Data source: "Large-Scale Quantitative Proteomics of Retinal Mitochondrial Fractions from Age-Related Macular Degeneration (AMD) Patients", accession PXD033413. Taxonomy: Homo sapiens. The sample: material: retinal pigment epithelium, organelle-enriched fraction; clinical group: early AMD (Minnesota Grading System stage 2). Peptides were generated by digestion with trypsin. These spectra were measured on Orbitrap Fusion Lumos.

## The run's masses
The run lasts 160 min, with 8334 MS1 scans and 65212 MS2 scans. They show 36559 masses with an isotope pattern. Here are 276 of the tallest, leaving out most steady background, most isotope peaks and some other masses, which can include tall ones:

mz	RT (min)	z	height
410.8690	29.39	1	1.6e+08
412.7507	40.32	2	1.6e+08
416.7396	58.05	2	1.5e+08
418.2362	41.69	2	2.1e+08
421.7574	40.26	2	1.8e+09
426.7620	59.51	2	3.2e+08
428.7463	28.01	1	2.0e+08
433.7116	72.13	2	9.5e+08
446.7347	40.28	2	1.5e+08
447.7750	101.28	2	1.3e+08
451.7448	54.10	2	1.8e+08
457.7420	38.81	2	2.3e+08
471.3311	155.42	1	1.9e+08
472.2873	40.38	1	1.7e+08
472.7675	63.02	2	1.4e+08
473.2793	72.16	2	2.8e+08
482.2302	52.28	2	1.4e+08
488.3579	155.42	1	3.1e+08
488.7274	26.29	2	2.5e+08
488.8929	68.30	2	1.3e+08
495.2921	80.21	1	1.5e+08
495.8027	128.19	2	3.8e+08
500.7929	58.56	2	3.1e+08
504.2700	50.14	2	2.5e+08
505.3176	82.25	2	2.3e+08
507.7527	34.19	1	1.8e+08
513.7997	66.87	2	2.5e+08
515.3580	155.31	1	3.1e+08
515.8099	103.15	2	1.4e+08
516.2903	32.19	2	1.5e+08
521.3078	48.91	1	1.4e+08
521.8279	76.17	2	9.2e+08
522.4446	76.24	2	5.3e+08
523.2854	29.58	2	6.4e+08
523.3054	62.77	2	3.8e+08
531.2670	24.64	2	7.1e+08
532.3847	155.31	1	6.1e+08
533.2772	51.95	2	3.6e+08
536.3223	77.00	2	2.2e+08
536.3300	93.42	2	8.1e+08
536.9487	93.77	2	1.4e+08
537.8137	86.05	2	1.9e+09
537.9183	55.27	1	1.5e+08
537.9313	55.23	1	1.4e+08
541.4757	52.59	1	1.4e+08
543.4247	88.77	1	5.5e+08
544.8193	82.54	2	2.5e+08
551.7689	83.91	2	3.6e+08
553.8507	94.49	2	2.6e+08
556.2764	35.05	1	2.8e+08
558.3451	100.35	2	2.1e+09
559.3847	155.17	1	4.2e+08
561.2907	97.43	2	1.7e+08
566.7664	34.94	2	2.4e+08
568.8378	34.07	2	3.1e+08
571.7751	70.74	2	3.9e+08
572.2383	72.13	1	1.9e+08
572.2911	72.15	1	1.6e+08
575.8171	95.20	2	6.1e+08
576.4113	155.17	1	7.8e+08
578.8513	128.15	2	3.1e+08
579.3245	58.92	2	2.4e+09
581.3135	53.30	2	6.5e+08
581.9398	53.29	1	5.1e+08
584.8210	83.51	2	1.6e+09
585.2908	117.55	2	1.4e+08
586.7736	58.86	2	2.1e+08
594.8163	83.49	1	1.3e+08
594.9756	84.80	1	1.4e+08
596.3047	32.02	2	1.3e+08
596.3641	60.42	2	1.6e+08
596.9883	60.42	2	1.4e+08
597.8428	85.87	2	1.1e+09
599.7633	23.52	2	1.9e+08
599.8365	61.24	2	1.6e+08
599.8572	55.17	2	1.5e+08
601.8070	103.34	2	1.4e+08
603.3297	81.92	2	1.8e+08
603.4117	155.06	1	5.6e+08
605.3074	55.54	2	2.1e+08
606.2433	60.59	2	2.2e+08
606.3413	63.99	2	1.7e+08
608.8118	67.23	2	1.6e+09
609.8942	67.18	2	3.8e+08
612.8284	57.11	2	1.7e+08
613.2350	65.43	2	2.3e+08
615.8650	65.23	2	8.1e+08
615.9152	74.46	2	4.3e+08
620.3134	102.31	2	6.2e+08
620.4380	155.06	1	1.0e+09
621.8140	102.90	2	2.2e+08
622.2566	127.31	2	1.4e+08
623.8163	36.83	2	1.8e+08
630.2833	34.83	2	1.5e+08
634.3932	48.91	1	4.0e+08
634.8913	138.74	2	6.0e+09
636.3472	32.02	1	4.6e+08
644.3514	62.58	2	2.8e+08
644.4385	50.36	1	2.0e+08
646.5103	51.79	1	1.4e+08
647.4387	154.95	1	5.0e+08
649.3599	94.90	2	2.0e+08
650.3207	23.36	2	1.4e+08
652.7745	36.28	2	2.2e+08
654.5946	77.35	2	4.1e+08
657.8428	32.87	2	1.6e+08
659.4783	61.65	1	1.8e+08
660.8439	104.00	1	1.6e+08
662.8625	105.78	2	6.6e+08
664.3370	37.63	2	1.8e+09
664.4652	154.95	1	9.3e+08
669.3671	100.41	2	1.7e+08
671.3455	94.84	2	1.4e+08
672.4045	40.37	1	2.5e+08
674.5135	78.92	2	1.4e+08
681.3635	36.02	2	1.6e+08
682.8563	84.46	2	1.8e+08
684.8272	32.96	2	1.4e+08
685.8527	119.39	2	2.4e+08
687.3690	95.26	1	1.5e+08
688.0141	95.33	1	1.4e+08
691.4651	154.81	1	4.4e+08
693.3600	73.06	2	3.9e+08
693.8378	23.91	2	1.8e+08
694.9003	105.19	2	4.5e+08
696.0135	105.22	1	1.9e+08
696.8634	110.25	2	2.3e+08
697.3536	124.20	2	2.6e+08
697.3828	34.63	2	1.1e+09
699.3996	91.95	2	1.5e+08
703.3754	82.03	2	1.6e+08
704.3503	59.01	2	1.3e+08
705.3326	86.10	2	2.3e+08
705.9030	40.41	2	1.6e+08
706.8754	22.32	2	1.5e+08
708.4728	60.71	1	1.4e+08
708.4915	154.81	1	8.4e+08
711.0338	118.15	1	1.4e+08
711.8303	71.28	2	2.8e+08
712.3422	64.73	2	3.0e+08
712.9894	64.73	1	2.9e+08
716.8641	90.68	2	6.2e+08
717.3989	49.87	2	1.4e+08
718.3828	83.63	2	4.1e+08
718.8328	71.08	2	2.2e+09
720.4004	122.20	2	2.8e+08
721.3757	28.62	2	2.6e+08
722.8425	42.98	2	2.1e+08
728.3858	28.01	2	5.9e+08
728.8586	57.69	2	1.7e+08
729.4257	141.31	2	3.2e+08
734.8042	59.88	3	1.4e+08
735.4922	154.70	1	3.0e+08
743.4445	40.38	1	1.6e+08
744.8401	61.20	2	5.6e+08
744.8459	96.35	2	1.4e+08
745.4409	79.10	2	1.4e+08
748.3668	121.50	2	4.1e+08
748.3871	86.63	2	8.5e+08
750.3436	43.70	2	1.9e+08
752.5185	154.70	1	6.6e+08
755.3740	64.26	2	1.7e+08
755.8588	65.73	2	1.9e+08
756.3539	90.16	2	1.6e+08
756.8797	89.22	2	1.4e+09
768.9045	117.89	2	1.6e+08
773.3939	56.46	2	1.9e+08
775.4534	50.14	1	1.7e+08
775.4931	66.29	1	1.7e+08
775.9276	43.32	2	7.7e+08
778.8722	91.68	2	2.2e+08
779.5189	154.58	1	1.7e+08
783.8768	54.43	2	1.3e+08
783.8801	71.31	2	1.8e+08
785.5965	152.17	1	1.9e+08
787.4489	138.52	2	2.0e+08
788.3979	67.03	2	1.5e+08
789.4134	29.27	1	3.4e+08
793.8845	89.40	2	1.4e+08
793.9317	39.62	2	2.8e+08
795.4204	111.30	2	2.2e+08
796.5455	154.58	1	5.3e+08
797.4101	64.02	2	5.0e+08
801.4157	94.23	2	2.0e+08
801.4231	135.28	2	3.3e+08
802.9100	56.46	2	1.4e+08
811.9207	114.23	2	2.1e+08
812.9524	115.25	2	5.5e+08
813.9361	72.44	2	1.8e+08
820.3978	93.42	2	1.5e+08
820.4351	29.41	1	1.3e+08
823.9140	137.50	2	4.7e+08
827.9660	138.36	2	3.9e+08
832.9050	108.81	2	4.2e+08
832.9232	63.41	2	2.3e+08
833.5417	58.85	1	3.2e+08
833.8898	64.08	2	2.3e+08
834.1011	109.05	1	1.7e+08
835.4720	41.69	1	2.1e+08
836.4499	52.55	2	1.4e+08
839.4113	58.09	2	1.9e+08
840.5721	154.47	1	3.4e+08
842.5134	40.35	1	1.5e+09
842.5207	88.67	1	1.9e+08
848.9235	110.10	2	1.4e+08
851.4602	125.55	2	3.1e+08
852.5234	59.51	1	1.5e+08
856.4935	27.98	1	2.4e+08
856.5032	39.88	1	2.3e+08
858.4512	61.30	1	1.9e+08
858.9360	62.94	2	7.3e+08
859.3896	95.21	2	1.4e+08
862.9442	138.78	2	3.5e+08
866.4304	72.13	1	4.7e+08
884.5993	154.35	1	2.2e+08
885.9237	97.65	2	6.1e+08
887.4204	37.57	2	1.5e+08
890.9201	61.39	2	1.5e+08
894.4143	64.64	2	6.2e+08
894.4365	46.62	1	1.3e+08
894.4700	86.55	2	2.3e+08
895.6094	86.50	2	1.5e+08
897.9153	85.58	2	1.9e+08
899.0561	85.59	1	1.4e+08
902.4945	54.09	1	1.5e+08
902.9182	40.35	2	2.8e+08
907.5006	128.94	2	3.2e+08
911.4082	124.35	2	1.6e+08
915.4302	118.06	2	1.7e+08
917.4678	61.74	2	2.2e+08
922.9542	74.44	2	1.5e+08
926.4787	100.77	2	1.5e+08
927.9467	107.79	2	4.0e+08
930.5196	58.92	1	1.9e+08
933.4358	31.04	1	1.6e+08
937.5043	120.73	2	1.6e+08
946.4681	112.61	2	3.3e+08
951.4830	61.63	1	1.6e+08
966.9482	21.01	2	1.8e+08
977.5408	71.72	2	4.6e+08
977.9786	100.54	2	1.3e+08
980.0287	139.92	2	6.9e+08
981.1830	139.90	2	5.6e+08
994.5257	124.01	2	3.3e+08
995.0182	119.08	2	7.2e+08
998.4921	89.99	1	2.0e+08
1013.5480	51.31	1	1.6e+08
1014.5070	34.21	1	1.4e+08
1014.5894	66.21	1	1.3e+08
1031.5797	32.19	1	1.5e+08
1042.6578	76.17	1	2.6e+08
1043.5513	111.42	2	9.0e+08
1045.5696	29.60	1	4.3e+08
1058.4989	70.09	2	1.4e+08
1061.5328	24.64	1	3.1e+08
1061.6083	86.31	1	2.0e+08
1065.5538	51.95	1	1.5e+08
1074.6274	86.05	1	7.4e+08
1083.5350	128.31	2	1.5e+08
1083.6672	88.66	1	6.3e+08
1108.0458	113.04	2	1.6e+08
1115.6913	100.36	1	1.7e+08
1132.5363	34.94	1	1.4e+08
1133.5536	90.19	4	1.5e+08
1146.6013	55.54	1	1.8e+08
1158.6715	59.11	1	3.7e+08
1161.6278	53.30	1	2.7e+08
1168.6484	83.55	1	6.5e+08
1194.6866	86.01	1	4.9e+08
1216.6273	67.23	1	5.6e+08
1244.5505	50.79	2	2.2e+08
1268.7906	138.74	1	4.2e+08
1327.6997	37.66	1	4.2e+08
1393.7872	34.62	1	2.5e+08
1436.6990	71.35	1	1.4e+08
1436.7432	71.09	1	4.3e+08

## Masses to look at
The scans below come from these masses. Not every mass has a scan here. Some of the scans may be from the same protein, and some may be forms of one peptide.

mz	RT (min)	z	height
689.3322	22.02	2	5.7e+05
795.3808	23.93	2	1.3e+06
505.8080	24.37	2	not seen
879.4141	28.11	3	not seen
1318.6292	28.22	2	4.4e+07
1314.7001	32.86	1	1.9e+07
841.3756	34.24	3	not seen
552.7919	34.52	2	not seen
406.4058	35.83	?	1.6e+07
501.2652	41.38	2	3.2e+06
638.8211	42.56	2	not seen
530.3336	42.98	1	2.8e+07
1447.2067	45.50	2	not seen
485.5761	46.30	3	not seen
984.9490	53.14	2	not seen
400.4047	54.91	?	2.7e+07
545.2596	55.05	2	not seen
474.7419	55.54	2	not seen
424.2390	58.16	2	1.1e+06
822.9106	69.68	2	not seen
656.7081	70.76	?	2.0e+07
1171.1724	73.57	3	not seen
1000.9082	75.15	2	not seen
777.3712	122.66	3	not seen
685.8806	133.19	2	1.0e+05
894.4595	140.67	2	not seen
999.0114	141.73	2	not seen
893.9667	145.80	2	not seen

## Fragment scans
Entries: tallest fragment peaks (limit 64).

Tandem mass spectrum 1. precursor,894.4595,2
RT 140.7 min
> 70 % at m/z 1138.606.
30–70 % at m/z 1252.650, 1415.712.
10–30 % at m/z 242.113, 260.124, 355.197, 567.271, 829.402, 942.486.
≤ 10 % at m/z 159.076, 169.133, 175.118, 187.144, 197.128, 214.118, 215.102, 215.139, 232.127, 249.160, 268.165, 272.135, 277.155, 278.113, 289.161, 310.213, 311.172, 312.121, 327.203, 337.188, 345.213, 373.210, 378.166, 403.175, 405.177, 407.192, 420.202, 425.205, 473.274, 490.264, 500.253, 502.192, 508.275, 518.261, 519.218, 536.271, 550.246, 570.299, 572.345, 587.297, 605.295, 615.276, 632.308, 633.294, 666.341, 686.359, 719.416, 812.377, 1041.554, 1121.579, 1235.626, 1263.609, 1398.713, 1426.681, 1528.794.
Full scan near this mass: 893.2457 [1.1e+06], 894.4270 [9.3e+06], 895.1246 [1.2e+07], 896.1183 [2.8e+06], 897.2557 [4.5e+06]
Peaks accounted for:
y1: 175.12
y2: 289.16
y3: 420.20
y4: 567.27
y5: 666.34
y6: 829.40
y7: 942.49
y8: 1041.55
y9: 1138.61
y10: 1252.65
y11: 1415.71
y12: 1528.79
b2: 159.08
b3: 260.12
b4: 373.21
b5: 536.27
y2-NH3: 272.14
y3-NH3: 403.18
y4-NH3: 550.25
y6-NH3: 812.38
y9-NH3: 1121.58
y10-NH3: 1235.63
b3-H2O: 242.11
b4-H2O: 355.20
b5-H2O: 518.26
b6-H2O: 632.31
a3: 232.13
a4: 345.21
a5: 508.28
PV-CO internal: 169.13
TI-CO internal: 187.14
PV internal: 197.13
TI internal: 215.14
IY-CO internal: 249.16
IY internal: 277.16
YN internal: 278.11
PVI internal: 310.21
NPV internal: 311.17
PVIY internal: 473.27
PVIYV internal: 572.35
PVIYVF internal: 719.42
ID: SATIYNPVIYVFMNR
How sure: firm
Alternatives: none in contention
Protein: Medium-wave-sensitive opsin 2 (OPN1MW2, P0DN77) (or a close relative)

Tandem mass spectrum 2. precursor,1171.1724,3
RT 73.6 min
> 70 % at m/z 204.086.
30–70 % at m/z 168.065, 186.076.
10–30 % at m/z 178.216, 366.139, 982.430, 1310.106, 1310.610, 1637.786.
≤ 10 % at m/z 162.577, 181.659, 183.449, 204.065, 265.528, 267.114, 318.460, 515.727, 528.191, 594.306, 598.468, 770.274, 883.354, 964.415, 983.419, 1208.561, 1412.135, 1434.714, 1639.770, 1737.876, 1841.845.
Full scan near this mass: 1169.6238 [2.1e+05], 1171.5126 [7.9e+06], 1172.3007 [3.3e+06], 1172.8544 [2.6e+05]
Peaks accounted for:
y4: 594.31
y12: 1434.71
b7: 770.27
b8: 883.35
b9: 982.43
b9-H2O: 964.42
a2: 267.11
HexNAc-2H2O: 168.07
HexNAc-H2O: 186.08
HexNAc: 204.09
HexHexNAc: 366.14
Hex2HexNAc: 528.19
Y0++: 1208.56
Y1++: 1310.11
Y1++ isotope: 1310.61
ID: MYSEGSDIVPQSN[Glycan:HexNAc3Hex3]ETALHYFK
How sure: good
Alternatives: none in contention
Protein: Protein sel-1 homolog 1 (SEL1L, Q9UBV2)

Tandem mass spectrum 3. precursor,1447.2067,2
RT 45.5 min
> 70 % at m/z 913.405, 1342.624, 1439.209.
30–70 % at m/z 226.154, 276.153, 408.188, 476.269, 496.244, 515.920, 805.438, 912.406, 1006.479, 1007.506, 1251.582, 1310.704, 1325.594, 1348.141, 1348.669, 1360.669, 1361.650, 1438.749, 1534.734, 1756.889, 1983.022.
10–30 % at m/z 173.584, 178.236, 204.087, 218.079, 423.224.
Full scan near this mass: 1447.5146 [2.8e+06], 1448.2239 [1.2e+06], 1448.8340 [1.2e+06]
Peaks accounted for:
y2: 276.15
y4: 476.27
y7: 805.44
y9: 1007.51
y13: 1360.67
y17: 1756.89
b6: 496.24
b10: 912.41
y13-H2O: 1342.62
b5-NH3: 408.19
b26-NH3++: 1251.58
ID: AQGPAASAEEPKPVEAPAANSDQ[Deamidated]TVTVKE
How sure: fair
Alternatives: none in contention
Protein: Brain acid soluble protein 1 (BASP1, P80723), if the peptide is right

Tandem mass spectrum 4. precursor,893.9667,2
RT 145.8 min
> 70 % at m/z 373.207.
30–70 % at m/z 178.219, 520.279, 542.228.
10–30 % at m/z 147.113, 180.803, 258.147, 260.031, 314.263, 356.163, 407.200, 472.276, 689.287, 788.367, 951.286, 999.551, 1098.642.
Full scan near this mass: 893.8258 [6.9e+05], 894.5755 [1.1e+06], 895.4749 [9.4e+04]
Peaks accounted for:
y1: 147.11
y3: 373.21
y4: 472.28
y10: 1098.64
b3: 356.16
b5: 542.23
b7: 788.37
y2-H2O: 258.15
ID: C[Pyro-carbamidomethyl]LVGEFVSDVLLVPEK
How sure: tentative
Alternatives: none in contention
Protein: Amyloid beta precursor like protein 2 (APLP2, Q06481), if the peptide is right

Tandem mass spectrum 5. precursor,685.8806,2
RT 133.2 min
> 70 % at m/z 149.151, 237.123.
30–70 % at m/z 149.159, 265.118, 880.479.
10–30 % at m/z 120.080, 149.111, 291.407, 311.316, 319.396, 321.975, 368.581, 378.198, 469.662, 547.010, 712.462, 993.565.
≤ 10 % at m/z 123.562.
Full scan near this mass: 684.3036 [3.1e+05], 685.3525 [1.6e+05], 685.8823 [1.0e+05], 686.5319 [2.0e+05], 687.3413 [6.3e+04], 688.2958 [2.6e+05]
Peaks accounted for:
y8: 880.48
y9: 993.57
b2: 265.12
b3: 378.20
a2: 237.12
imm. F: 120.08
ID: TYLLGTDLSIFK
How sure: good
Alternatives: none in contention
Protein: Syndetin (VPS50, Q96JG6)

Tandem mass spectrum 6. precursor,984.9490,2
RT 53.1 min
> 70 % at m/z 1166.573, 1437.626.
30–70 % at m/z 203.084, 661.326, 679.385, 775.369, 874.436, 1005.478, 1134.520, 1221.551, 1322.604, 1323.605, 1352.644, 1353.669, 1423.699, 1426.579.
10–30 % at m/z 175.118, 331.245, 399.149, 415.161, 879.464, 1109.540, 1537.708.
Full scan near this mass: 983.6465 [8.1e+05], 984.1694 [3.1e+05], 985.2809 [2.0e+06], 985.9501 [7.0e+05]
Peaks accounted for:
y1: 175.12
y7: 679.39
y9: 879.46
y12: 1166.57
y13: 1352.64
y14: 1423.70
b4-H2O: 399.15
ID: ESAEEAWGTEEAPAPAPAR
How sure: good
Alternatives: none in contention
Protein: Biogenesis of lysosome-related organelles complex 1 subunit 3 (BLOC1S3, Q6QNY0)

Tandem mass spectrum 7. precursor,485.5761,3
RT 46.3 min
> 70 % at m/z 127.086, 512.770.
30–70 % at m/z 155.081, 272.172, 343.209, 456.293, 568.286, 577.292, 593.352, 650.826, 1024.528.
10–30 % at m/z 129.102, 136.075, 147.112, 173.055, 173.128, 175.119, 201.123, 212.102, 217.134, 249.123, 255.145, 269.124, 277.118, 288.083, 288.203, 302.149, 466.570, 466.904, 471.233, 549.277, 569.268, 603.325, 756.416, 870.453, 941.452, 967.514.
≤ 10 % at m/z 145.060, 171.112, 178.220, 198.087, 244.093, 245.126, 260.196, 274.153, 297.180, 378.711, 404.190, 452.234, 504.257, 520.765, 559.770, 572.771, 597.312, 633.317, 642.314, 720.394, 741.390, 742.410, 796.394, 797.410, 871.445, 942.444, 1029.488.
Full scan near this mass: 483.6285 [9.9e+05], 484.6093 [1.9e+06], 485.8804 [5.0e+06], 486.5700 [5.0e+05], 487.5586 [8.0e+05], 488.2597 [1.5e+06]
Peaks accounted for:
y1: 175.12
y2: 272.17
y3: 343.21
y4: 456.29
y5: 593.35
y5++: 297.18
y6: 756.42
y6++: 378.71
y7: 870.45
y8: 967.51
y9: 1024.53
y9++: 512.77
y10++: 577.29
y11++: 650.83
y12+++: 466.57
b2: 155.08
b3: 302.15
y2-NH3: 255.15
y9-NH3++: 504.26
y10-H2O++: 568.29
y11-NH3++: 642.31
a2: 127.09
a3: 274.15
PN internal: 212.10
PF-CO internal: 217.13
PF internal: 245.13
FE-CO internal: 249.12
GPN internal: 269.12
FE internal: 277.12
imm. Y: 136.08
y12+++ isotope: 466.90
ID: GPFEGPNYHIAPR
How sure: firm
Alternatives: none in contention
Protein: Medium-wave-sensitive opsin 2 (OPN1MW2, P0DN77) (or a close relative)

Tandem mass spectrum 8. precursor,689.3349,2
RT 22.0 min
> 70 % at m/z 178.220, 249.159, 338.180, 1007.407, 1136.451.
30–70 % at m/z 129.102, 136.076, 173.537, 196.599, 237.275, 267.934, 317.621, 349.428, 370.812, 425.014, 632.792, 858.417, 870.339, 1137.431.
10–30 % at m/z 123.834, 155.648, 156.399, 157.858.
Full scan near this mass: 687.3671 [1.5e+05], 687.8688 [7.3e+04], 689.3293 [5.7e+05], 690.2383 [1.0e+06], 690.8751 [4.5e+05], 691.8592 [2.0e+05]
Peaks accounted for:
y2: 338.18
imm. Y: 136.08
ID: KAGM[Oxidation]QFTM[Oxidation]LYR
How sure: tentative
Alternatives: none in contention
Protein: Isoform 12 of Sorbin and SH3 domain-containing protein 1 (SORBS1, Q9BX66-12), if the peptide is right

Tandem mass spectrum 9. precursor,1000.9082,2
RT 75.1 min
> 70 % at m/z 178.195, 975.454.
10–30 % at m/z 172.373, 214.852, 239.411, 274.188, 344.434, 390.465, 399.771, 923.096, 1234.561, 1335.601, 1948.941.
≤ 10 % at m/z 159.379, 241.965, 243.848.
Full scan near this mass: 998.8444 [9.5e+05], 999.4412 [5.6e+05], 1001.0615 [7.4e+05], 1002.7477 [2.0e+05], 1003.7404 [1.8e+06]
Peaks accounted for:
y2: 274.19
y8: 975.45
y10: 1234.56
y11: 1335.60
ID: C[Carbamidomethyl]EDGGFTC[Carbamidomethyl]VPLC[Carbamidomethyl]SEDVR
How sure: good
Alternatives: none in contention
Protein: CCN family member 5 (CCN5, O76076)

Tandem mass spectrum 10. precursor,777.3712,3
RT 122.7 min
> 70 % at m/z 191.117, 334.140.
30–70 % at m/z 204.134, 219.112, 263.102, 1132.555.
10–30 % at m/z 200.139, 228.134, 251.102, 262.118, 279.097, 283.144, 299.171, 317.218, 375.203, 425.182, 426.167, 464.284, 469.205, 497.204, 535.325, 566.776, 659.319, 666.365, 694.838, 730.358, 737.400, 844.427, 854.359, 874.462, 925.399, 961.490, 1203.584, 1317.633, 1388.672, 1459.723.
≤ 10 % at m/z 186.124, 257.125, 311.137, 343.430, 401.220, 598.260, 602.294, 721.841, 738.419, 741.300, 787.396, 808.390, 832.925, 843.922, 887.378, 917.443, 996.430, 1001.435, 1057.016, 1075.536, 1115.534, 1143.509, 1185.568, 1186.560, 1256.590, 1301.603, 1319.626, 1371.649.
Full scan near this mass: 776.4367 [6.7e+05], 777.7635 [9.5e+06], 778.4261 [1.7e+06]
Peaks accounted for:
y2: 204.13
y3: 317.22
y4: 464.28
y5: 535.33
y6: 666.37
y7: 737.40
y8: 874.46
y9: 961.49
y10: 1075.54
y11: 1132.56
y11++: 566.78
y12: 1203.58
y12++: 602.29
y13: 1317.63
y13++: 659.32
y14: 1388.67
y14++: 694.84
y15: 1459.72
y15++: 730.36
y17++: 843.92
y18++: 917.44
b2: 219.11
b3: 334.14
b4: 497.20
y2-H2O: 186.12
y11-NH3: 1115.53
y12-H2O: 1185.57
y12-NH3: 1186.56
y14-NH3: 1371.65
y15-NH3++: 721.84
b7-NH3: 854.36
b8-NH3: 925.40
a2: 191.12
a4: 469.21
NL-CO internal: 200.14
NL internal: 228.13
DY-CO internal: 251.10
AAN internal: 257.13
FN internal: 262.12
FD internal: 263.10
DY internal: 279.10
YF-CO internal: 283.14
NLA internal: 299.17
YF internal: 311.14
FNL internal: 375.20
YFN internal: 425.18
FDY internal: 426.17
y17++ isotope: 844.43
ID: AFDYFNLAANAGNSHAMAFLGK
How sure: firm
Alternatives: none in contention
Protein: Protein sel-1 homolog 1 (SEL1L, Q9UBV2)

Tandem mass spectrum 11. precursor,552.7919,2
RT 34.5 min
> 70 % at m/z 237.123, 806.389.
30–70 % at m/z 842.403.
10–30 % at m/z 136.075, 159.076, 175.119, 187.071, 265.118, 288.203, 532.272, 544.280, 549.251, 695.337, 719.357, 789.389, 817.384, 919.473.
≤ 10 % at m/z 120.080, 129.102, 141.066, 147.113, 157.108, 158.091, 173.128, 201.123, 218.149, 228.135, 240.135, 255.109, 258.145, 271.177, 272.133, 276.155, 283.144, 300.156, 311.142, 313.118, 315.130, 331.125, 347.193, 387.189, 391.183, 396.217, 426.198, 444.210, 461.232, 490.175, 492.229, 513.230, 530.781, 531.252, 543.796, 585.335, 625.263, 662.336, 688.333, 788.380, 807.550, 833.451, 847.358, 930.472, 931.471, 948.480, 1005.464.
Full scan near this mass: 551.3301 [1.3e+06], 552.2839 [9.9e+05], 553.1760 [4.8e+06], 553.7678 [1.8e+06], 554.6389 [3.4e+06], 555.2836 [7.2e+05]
Peaks accounted for:
y1: 175.12
y2: 288.20
y5: 585.34
y7: 833.45
y8: 948.48
b2: 272.13
b7: 817.38
b8: 930.47
y1-H2O: 157.11
y1-NH3: 158.09
y2-NH3: 271.18
b2-NH3: 255.11
a7: 789.39
parent-NH3++: 544.28
imm. F: 120.08
ID: RDFTPAELR
How sure: firm
Alternatives: none in contention
Protein: Membrane-associated progesterone receptor component 1 (PGRMC1, O00264)

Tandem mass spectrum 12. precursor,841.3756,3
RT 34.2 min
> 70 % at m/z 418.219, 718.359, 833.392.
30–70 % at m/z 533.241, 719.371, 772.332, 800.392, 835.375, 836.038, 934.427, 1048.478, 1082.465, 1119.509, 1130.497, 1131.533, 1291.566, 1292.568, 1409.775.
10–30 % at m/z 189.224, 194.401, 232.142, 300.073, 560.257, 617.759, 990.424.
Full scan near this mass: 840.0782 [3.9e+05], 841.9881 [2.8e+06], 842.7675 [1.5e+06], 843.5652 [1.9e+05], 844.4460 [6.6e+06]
Peaks accounted for:
y2: 232.14
y3: 418.22
y4: 533.24
y6: 718.36
y7: 833.39
y8: 934.43
y9: 1048.48
y10: 1119.51
y10++: 560.26
y12: 1291.57
y18++: 990.42
y20++: 1082.47
b7: 800.39
b10: 1130.50
parent-H2O+++: 835.38
y12 isotope: 1292.57
ID: KTEPSAWSQDTGDANTN[Deamidated]GKDWGR
How sure: firm
Alternatives: none in contention
Protein: Protein LYRIC (MTDH, Q86UE4)

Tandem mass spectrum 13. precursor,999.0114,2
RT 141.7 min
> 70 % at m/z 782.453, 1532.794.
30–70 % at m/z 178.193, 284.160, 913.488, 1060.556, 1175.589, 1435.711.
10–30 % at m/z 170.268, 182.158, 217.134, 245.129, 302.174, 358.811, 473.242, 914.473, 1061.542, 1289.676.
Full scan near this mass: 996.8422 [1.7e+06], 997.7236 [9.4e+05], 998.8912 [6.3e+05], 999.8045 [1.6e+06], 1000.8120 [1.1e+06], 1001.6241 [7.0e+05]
Peaks accounted for:
y7: 782.45
y8: 913.49
y9: 1060.56
y10: 1175.59
y13: 1532.79
b3: 302.17
b3-H2O: 284.16
PF-CO internal: 217.13
PF internal: 245.13
PFLD internal: 473.24
ID: TSIYPFLDFMPSPQVVR
How sure: good
Alternatives: none in contention
Protein: Biotinidase (BTD, P43251)

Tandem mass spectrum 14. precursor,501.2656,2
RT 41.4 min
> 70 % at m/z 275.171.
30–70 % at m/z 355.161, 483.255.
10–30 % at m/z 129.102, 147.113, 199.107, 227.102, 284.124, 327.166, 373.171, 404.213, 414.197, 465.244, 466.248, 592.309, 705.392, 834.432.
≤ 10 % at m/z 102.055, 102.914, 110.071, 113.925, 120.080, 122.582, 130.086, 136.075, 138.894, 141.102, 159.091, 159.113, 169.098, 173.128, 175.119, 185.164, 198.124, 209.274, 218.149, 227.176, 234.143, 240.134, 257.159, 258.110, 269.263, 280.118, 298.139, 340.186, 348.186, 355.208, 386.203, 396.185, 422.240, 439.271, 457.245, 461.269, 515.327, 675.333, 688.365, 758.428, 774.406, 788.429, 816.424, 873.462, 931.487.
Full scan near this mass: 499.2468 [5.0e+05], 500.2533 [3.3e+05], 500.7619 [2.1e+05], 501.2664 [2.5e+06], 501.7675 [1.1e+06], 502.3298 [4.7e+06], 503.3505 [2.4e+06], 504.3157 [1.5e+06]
Peaks accounted for:
y1: 147.11
y2: 218.15
b2: 258.11
b3: 355.16
b4: 483.26
y1-H2O: 129.10
y1-NH3: 130.09
b4-H2O: 465.24
a1: 102.06
a3: 327.17
ATEA internal: 373.17
ID: EQPKATEAK
How sure: speculative
Alternatives: QVAEVEAQK (speculative)
Protein: Nucleosome assembly protein 1-like 3 (NAP1L3, Q99457), if the peptide is right

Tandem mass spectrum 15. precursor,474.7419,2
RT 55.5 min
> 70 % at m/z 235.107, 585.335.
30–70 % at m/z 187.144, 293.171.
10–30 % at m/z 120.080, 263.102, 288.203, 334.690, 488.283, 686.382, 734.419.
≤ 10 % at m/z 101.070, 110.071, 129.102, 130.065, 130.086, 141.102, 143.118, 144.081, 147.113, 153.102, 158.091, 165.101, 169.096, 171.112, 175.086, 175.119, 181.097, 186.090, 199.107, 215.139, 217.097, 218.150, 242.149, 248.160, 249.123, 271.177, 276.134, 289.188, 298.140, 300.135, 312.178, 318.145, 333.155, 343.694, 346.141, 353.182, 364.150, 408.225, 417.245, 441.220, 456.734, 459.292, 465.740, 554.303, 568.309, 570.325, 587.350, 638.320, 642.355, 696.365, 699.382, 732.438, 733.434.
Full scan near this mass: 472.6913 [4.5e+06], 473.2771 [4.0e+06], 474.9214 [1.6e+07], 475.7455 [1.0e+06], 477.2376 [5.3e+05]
Relative to scan 11, the neutral mass is about 156.10 Da lighter. Shared peaks include scan 11's y1, y2 and y5.
Peaks accounted for:
y1: 175.12
y2: 288.20
y3: 417.25
y4: 488.28
y5: 585.34
y5++: 293.17
y6: 686.38
y6++: 343.69
b2: 263.10
b3: 364.15
y1-NH3: 158.09
y2-NH3: 271.18
y5-NH3: 568.31
y6-H2O++: 334.69
y7-H2O++: 408.23
b3-H2O: 346.14
a2: 235.11
parent-H2O++: 465.74
PA-CO internal: 141.10
PA internal: 169.10
TP-CO internal: 171.11
TP-H2O internal: 181.10
TP internal: 199.11
FT internal: 249.12
PAE internal: 298.14
imm. F: 120.08
ID: DFTPAELR
How sure: firm
Alternatives: none in contention
Protein: Membrane-associated progesterone receptor component 1 (PGRMC1, O00264)

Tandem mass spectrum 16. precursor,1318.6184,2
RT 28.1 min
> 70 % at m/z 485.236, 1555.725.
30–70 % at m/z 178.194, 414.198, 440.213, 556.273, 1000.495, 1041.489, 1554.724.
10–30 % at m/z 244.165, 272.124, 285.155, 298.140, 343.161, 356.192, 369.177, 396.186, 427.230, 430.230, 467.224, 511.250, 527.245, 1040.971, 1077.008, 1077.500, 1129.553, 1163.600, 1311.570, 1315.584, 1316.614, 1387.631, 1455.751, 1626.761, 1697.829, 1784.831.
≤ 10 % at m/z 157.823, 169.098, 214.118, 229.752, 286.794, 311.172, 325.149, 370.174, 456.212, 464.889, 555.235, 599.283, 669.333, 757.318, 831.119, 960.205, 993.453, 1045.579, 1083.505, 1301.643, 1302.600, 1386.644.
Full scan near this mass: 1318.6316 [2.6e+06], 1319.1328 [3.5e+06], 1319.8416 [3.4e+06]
Peaks accounted for:
y2: 244.17
y4: 430.23
y9: 1000.50
y13: 1386.64
y15: 1554.72
b3: 272.12
b4: 343.16
b5: 414.20
b6: 485.24
b7: 556.27
b4-H2O: 325.15
b5-H2O: 396.19
b6-H2O: 467.22
AAA internal: 214.12
AAAA internal: 285.16
PAE internal: 298.14
AAAP internal: 311.17
APAE internal: 369.18
PAESA internal: 456.21
PAESAA internal: 527.25
ID: AAEAAAAPAESAAPAAGEEPSKEEGEPK
How sure: good
Alternatives: none in contention
Protein: Brain acid soluble protein 1 (BASP1, P80723)

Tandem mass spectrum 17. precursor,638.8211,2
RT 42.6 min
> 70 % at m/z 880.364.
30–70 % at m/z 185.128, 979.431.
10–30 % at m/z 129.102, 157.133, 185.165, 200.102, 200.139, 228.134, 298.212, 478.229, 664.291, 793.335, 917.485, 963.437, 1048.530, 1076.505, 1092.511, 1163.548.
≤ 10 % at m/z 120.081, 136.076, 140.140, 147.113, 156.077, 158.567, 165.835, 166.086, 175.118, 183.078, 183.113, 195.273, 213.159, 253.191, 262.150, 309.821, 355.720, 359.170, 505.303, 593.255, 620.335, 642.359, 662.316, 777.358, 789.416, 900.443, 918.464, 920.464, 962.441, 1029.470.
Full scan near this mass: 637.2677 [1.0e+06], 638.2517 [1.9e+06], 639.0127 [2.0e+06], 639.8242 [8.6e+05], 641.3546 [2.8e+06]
Peaks accounted for:
y1: 175.12
y2: 262.15
y4: 478.23
y5: 593.26
y6: 664.29
y7: 793.34
y8: 880.36
y9: 979.43
y10: 1092.51
y11: 1163.55
b2: 185.13
b3: 298.21
a2: 157.13
LV-CO internal: 185.17
LV internal: 213.16
ID: IALVSEADSESR
How sure: firm
Alternatives: none in contention
Protein: Mechanosensitive cation channel TMEM63A (TMEM63A, O94886)

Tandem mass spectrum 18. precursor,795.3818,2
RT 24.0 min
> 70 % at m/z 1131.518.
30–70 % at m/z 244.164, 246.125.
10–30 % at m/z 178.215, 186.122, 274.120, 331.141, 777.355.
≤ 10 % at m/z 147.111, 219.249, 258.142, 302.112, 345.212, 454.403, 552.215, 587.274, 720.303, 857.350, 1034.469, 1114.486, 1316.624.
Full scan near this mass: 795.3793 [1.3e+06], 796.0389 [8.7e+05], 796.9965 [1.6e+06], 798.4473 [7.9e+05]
Peaks accounted for:
y1: 147.11
y6: 720.30
y10: 1034.47
y11: 1131.52
y13: 1316.62
b2: 274.12
b3: 331.14
y2-NH3: 258.14
y5-H2O: 587.27
y11-NH3: 1114.49
a2: 246.13
GK internal: 186.12
ID: C[Carbamidomethyl]IGKPGGSLDNSEQK
How sure: good
Alternatives: none in contention
Protein: Mitochondrial import inner membrane translocase subunit Tim13 (TIMM13, Q9Y5L4)

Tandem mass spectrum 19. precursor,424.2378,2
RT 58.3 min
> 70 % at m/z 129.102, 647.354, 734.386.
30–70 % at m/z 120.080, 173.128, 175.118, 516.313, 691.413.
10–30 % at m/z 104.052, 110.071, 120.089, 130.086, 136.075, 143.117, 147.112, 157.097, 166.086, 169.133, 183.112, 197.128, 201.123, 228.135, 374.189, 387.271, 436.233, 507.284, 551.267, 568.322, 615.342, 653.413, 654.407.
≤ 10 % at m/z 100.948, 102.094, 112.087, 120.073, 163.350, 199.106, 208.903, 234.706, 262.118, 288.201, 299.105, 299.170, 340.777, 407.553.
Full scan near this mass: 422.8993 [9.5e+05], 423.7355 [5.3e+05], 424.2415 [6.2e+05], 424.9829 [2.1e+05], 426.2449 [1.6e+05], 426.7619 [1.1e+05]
Peaks accounted for:
y1: 175.12
y2: 288.20
y3: 387.27
y4: 516.31
y5: 647.35
y6: 734.39
b2: 201.12
b2-H2O: 183.11
a2: 173.13
imm. M: 104.05
imm. R-NH3: 112.09
ID: LSMEVLR
How sure: firm
Alternatives: none in contention
Protein: Solute carrier family 22 member 6 (SLC22A6, Q4U2R8)

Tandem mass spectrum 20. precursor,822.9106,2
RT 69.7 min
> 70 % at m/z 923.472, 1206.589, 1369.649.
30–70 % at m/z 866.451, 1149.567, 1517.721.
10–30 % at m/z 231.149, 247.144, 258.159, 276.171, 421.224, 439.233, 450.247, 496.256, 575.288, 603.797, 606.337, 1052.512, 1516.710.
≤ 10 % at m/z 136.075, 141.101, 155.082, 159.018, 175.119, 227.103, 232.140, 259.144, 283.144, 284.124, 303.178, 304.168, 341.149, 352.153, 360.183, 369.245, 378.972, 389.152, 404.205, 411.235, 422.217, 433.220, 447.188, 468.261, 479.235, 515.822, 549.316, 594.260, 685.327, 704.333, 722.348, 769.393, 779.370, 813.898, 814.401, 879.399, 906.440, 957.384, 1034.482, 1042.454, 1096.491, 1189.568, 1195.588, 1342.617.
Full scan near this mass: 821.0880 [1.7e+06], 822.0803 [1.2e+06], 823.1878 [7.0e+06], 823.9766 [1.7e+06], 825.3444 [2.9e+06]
Peaks accounted for:
y1: 175.12
y2: 232.14
y3: 303.18
y4: 450.25
y5: 549.32
y6: 606.34
y7: 769.39
y8: 866.45
y9: 923.47
y10: 1052.51
y11: 1149.57
y11++: 575.29
y12: 1206.59
y12++: 603.80
y13: 1369.65
y13++: 685.33
y14: 1516.71
b2: 276.17
b3: 439.23
b4: 496.26
b6: 722.35
b7: 779.37
b11: 1195.59
y4-NH3: 433.22
y9-NH3: 906.44
y12-NH3: 1189.57
b2-H2O: 258.16
b2-NH3: 259.14
b3-H2O: 421.22
b4-NH3: 479.24
b6-H2O: 704.33
a3: 411.24
a4: 468.26
parent-H2O++: 813.90
parent-NH3++: 814.40
GP internal: 155.08
PE internal: 227.10
VF internal: 247.14
GPE internal: 284.12
GVF internal: 304.17
YGPE internal: 447.19
imm. Y: 136.08
y14 isotope: 1517.72
ID: KFYGPEGPYGVFAGR
How sure: firm
Alternatives: none in contention
Protein: Membrane-associated progesterone receptor component 1 (PGRMC1, O00264)

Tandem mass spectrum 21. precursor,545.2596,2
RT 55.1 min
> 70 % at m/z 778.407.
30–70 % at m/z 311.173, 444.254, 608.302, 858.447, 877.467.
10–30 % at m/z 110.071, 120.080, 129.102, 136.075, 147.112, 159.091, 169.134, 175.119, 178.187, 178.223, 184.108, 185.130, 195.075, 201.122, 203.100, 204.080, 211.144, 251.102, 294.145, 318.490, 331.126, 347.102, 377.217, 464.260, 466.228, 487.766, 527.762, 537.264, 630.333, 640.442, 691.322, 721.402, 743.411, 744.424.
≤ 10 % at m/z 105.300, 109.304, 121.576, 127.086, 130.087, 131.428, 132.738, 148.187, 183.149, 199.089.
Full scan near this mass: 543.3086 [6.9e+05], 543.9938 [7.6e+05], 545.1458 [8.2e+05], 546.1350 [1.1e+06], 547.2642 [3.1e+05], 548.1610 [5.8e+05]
Peaks accounted for:
y1: 175.12
y4: 444.25
y5: 630.33
y6: 743.41
y7: 858.45
b3: 347.10
a2: 204.08
imm. W: 159.09
ID: C[Carbamidomethyl]ADLWPATR
How sure: firm
Alternatives: none in contention
Protein: Maestro heat-like repeat-containing protein family member 1 (MROH1, Q8NDA8)
Likely co-fragmented peptide: NPVGIAAGFDK/2 at m/z 544.79, with y1 147.11, b3 311.17, y4 466.23, y5 537.26, y6 608.30, y8 778.41

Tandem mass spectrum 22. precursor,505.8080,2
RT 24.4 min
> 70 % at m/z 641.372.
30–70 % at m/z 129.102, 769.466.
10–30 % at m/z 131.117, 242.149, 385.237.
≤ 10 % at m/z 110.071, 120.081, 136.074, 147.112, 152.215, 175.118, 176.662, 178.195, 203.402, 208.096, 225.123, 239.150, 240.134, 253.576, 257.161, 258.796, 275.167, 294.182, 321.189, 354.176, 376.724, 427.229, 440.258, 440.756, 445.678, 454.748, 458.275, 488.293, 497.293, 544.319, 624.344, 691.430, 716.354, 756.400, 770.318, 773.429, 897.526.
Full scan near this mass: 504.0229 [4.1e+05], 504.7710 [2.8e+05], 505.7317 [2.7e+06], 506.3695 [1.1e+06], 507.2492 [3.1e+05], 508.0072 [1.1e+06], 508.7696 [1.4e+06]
Peaks accounted for:
y1: 175.12
y5: 544.32
y6: 641.37
y6++: 321.19
y7: 769.47
y7++: 385.24
y8: 897.53
b2: 242.15
y6-NH3: 624.34
y7-NH3++: 376.72
y8-NH3++: 440.76
b2-NH3: 225.12
parent-NH3++: 497.29
QK internal: 257.16
PNAA internal: 354.18
ID: LQKPNAAIR
How sure: firm
Alternatives: none in contention
Protein: Hsc70-interacting protein (ST13, P50502) (or a close relative)

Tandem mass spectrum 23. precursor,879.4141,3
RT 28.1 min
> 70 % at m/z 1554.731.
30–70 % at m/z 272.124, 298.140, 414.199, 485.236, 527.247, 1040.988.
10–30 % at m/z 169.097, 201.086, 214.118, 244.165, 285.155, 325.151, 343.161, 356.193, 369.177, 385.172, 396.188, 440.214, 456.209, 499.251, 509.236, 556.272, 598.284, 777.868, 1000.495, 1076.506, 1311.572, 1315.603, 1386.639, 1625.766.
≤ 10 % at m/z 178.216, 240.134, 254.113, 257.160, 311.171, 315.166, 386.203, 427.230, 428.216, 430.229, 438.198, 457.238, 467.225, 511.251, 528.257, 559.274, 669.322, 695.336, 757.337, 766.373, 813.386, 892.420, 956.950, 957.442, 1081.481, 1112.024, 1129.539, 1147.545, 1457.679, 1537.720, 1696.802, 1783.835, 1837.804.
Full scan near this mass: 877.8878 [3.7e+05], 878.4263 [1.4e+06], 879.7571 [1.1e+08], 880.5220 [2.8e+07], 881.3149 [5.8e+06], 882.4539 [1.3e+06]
Same neutral mass as scan 16, in a different charge state and at about the same time. Recurring here: scan 16's b5, b6, b7, y2, y4, y9, y13 and y15.
Peaks accounted for:
y2: 244.17
y4: 430.23
y5: 559.27
y9: 1000.50
y10: 1129.54
y12: 1315.60
y13: 1386.64
y14: 1457.68
y15: 1554.73
y15++: 777.87
y16: 1625.77
y16++: 813.39
y17: 1696.80
y18: 1783.84
y18++: 892.42
y19++: 956.95
y21++: 1040.99
y22++: 1076.51
y23++: 1112.02
y24++: 1147.55
b3: 272.12
b4: 343.16
b5: 414.20
b6: 485.24
b7: 556.27
b3-H2O: 254.11
b4-H2O: 325.15
b5-H2O: 396.19
b6-H2O: 467.23
a4: 315.17
a5: 386.20
a6: 457.24
AP internal: 169.10
AE internal: 201.09
AAA internal: 214.12
AAP internal: 240.13
AAAA internal: 285.16
PAE internal: 298.14
AAAP internal: 311.17
APAE internal: 369.18
PAES internal: 385.17
PAESA internal: 456.21
PAESAA internal: 527.25
ID: AAEAAAAPAESAAPAAGEEPSKEEGEPK
How sure: firm
Alternatives: none in contention
Protein: Brain acid soluble protein 1 (BASP1, P80723)

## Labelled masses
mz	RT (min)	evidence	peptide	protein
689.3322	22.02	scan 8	KAGM[Oxidation]QFTM[Oxidation]LYR (uncertain)	SORBS1, if the peptide is right
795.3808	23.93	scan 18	C[Carbamidomethyl]IGKPGGSLDNSEQK	TIMM13
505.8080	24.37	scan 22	LQKPNAAIR	ST13 (or a close relative)
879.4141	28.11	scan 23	AAEAAAAPAESAAPAAGEEPSKEEGEPK	BASP1
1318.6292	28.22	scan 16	AAEAAAAPAESAAPAAGEEPSKEEGEPK	BASP1
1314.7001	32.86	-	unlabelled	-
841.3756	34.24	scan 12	KTEPSAWSQDTGDANTN[Deamidated]GKDWGR	MTDH
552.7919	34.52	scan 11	RDFTPAELR	PGRMC1
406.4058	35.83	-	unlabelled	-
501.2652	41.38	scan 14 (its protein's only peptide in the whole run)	EQPKATEAK (only a guess)	NAP1L3, if the peptide is right (rests on one peptide)
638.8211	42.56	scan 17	IALVSEADSESR	TMEM63A
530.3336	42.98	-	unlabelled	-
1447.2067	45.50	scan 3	AQGPAASAEEPKPVEAPAANSDQ[Deamidated]TVTVKE (uncertain)	BASP1, if the peptide is right
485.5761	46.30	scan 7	GPFEGPNYHIAPR	OPN1MW2 (or a close relative)
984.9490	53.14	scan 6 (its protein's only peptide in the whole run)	ESAEEAWGTEEAPAPAPAR	BLOC1S3 (rests on one peptide)
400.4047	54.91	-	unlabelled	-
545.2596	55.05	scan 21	C[Carbamidomethyl]ADLWPATR	MROH1
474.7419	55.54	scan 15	DFTPAELR	PGRMC1
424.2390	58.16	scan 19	LSMEVLR	SLC22A6
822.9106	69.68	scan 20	KFYGPEGPYGVFAGR	PGRMC1
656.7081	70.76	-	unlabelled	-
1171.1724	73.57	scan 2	MYSEGSDIVPQSN[Glycan:HexNAc3Hex3]ETALHYFK	SEL1L
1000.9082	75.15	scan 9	C[Carbamidomethyl]EDGGFTC[Carbamidomethyl]VPLC[Carbamidomethyl]SEDVR	CCN5
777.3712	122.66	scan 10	AFDYFNLAANAGNSHAMAFLGK	SEL1L
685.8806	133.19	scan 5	TYLLGTDLSIFK	VPS50
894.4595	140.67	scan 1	SATIYNPVIYVFMNR	OPN1MW2 (or a close relative)
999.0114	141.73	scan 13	TSIYPFLDFMPSPQVVR	BTD
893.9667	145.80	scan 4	C[Pyro-carbamidomethyl]LVGEFVSDVLLVPEK (only a guess)	APLP2, if the peptide is right

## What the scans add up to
- Scans 1 and 7: 2 peptides of Medium-wave-sensitive opsin 2 (OPN1MW2, P0DN77). These scans cover residues 38-50 and 313-327 of its 364 residues. Each could also come from a close relative.
- Scans 2 and 10: 2 peptides of Protein sel-1 homolog 1 (SEL1L, Q9UBV2). These scans cover residues 397-439 of its 794 residues.
- Scans 11, 15 and 20: 3 peptides of Membrane-associated progesterone receptor component 1 (PGRMC1, O00264). These scans cover residues 71-79 and 105-119 of its 195 residues.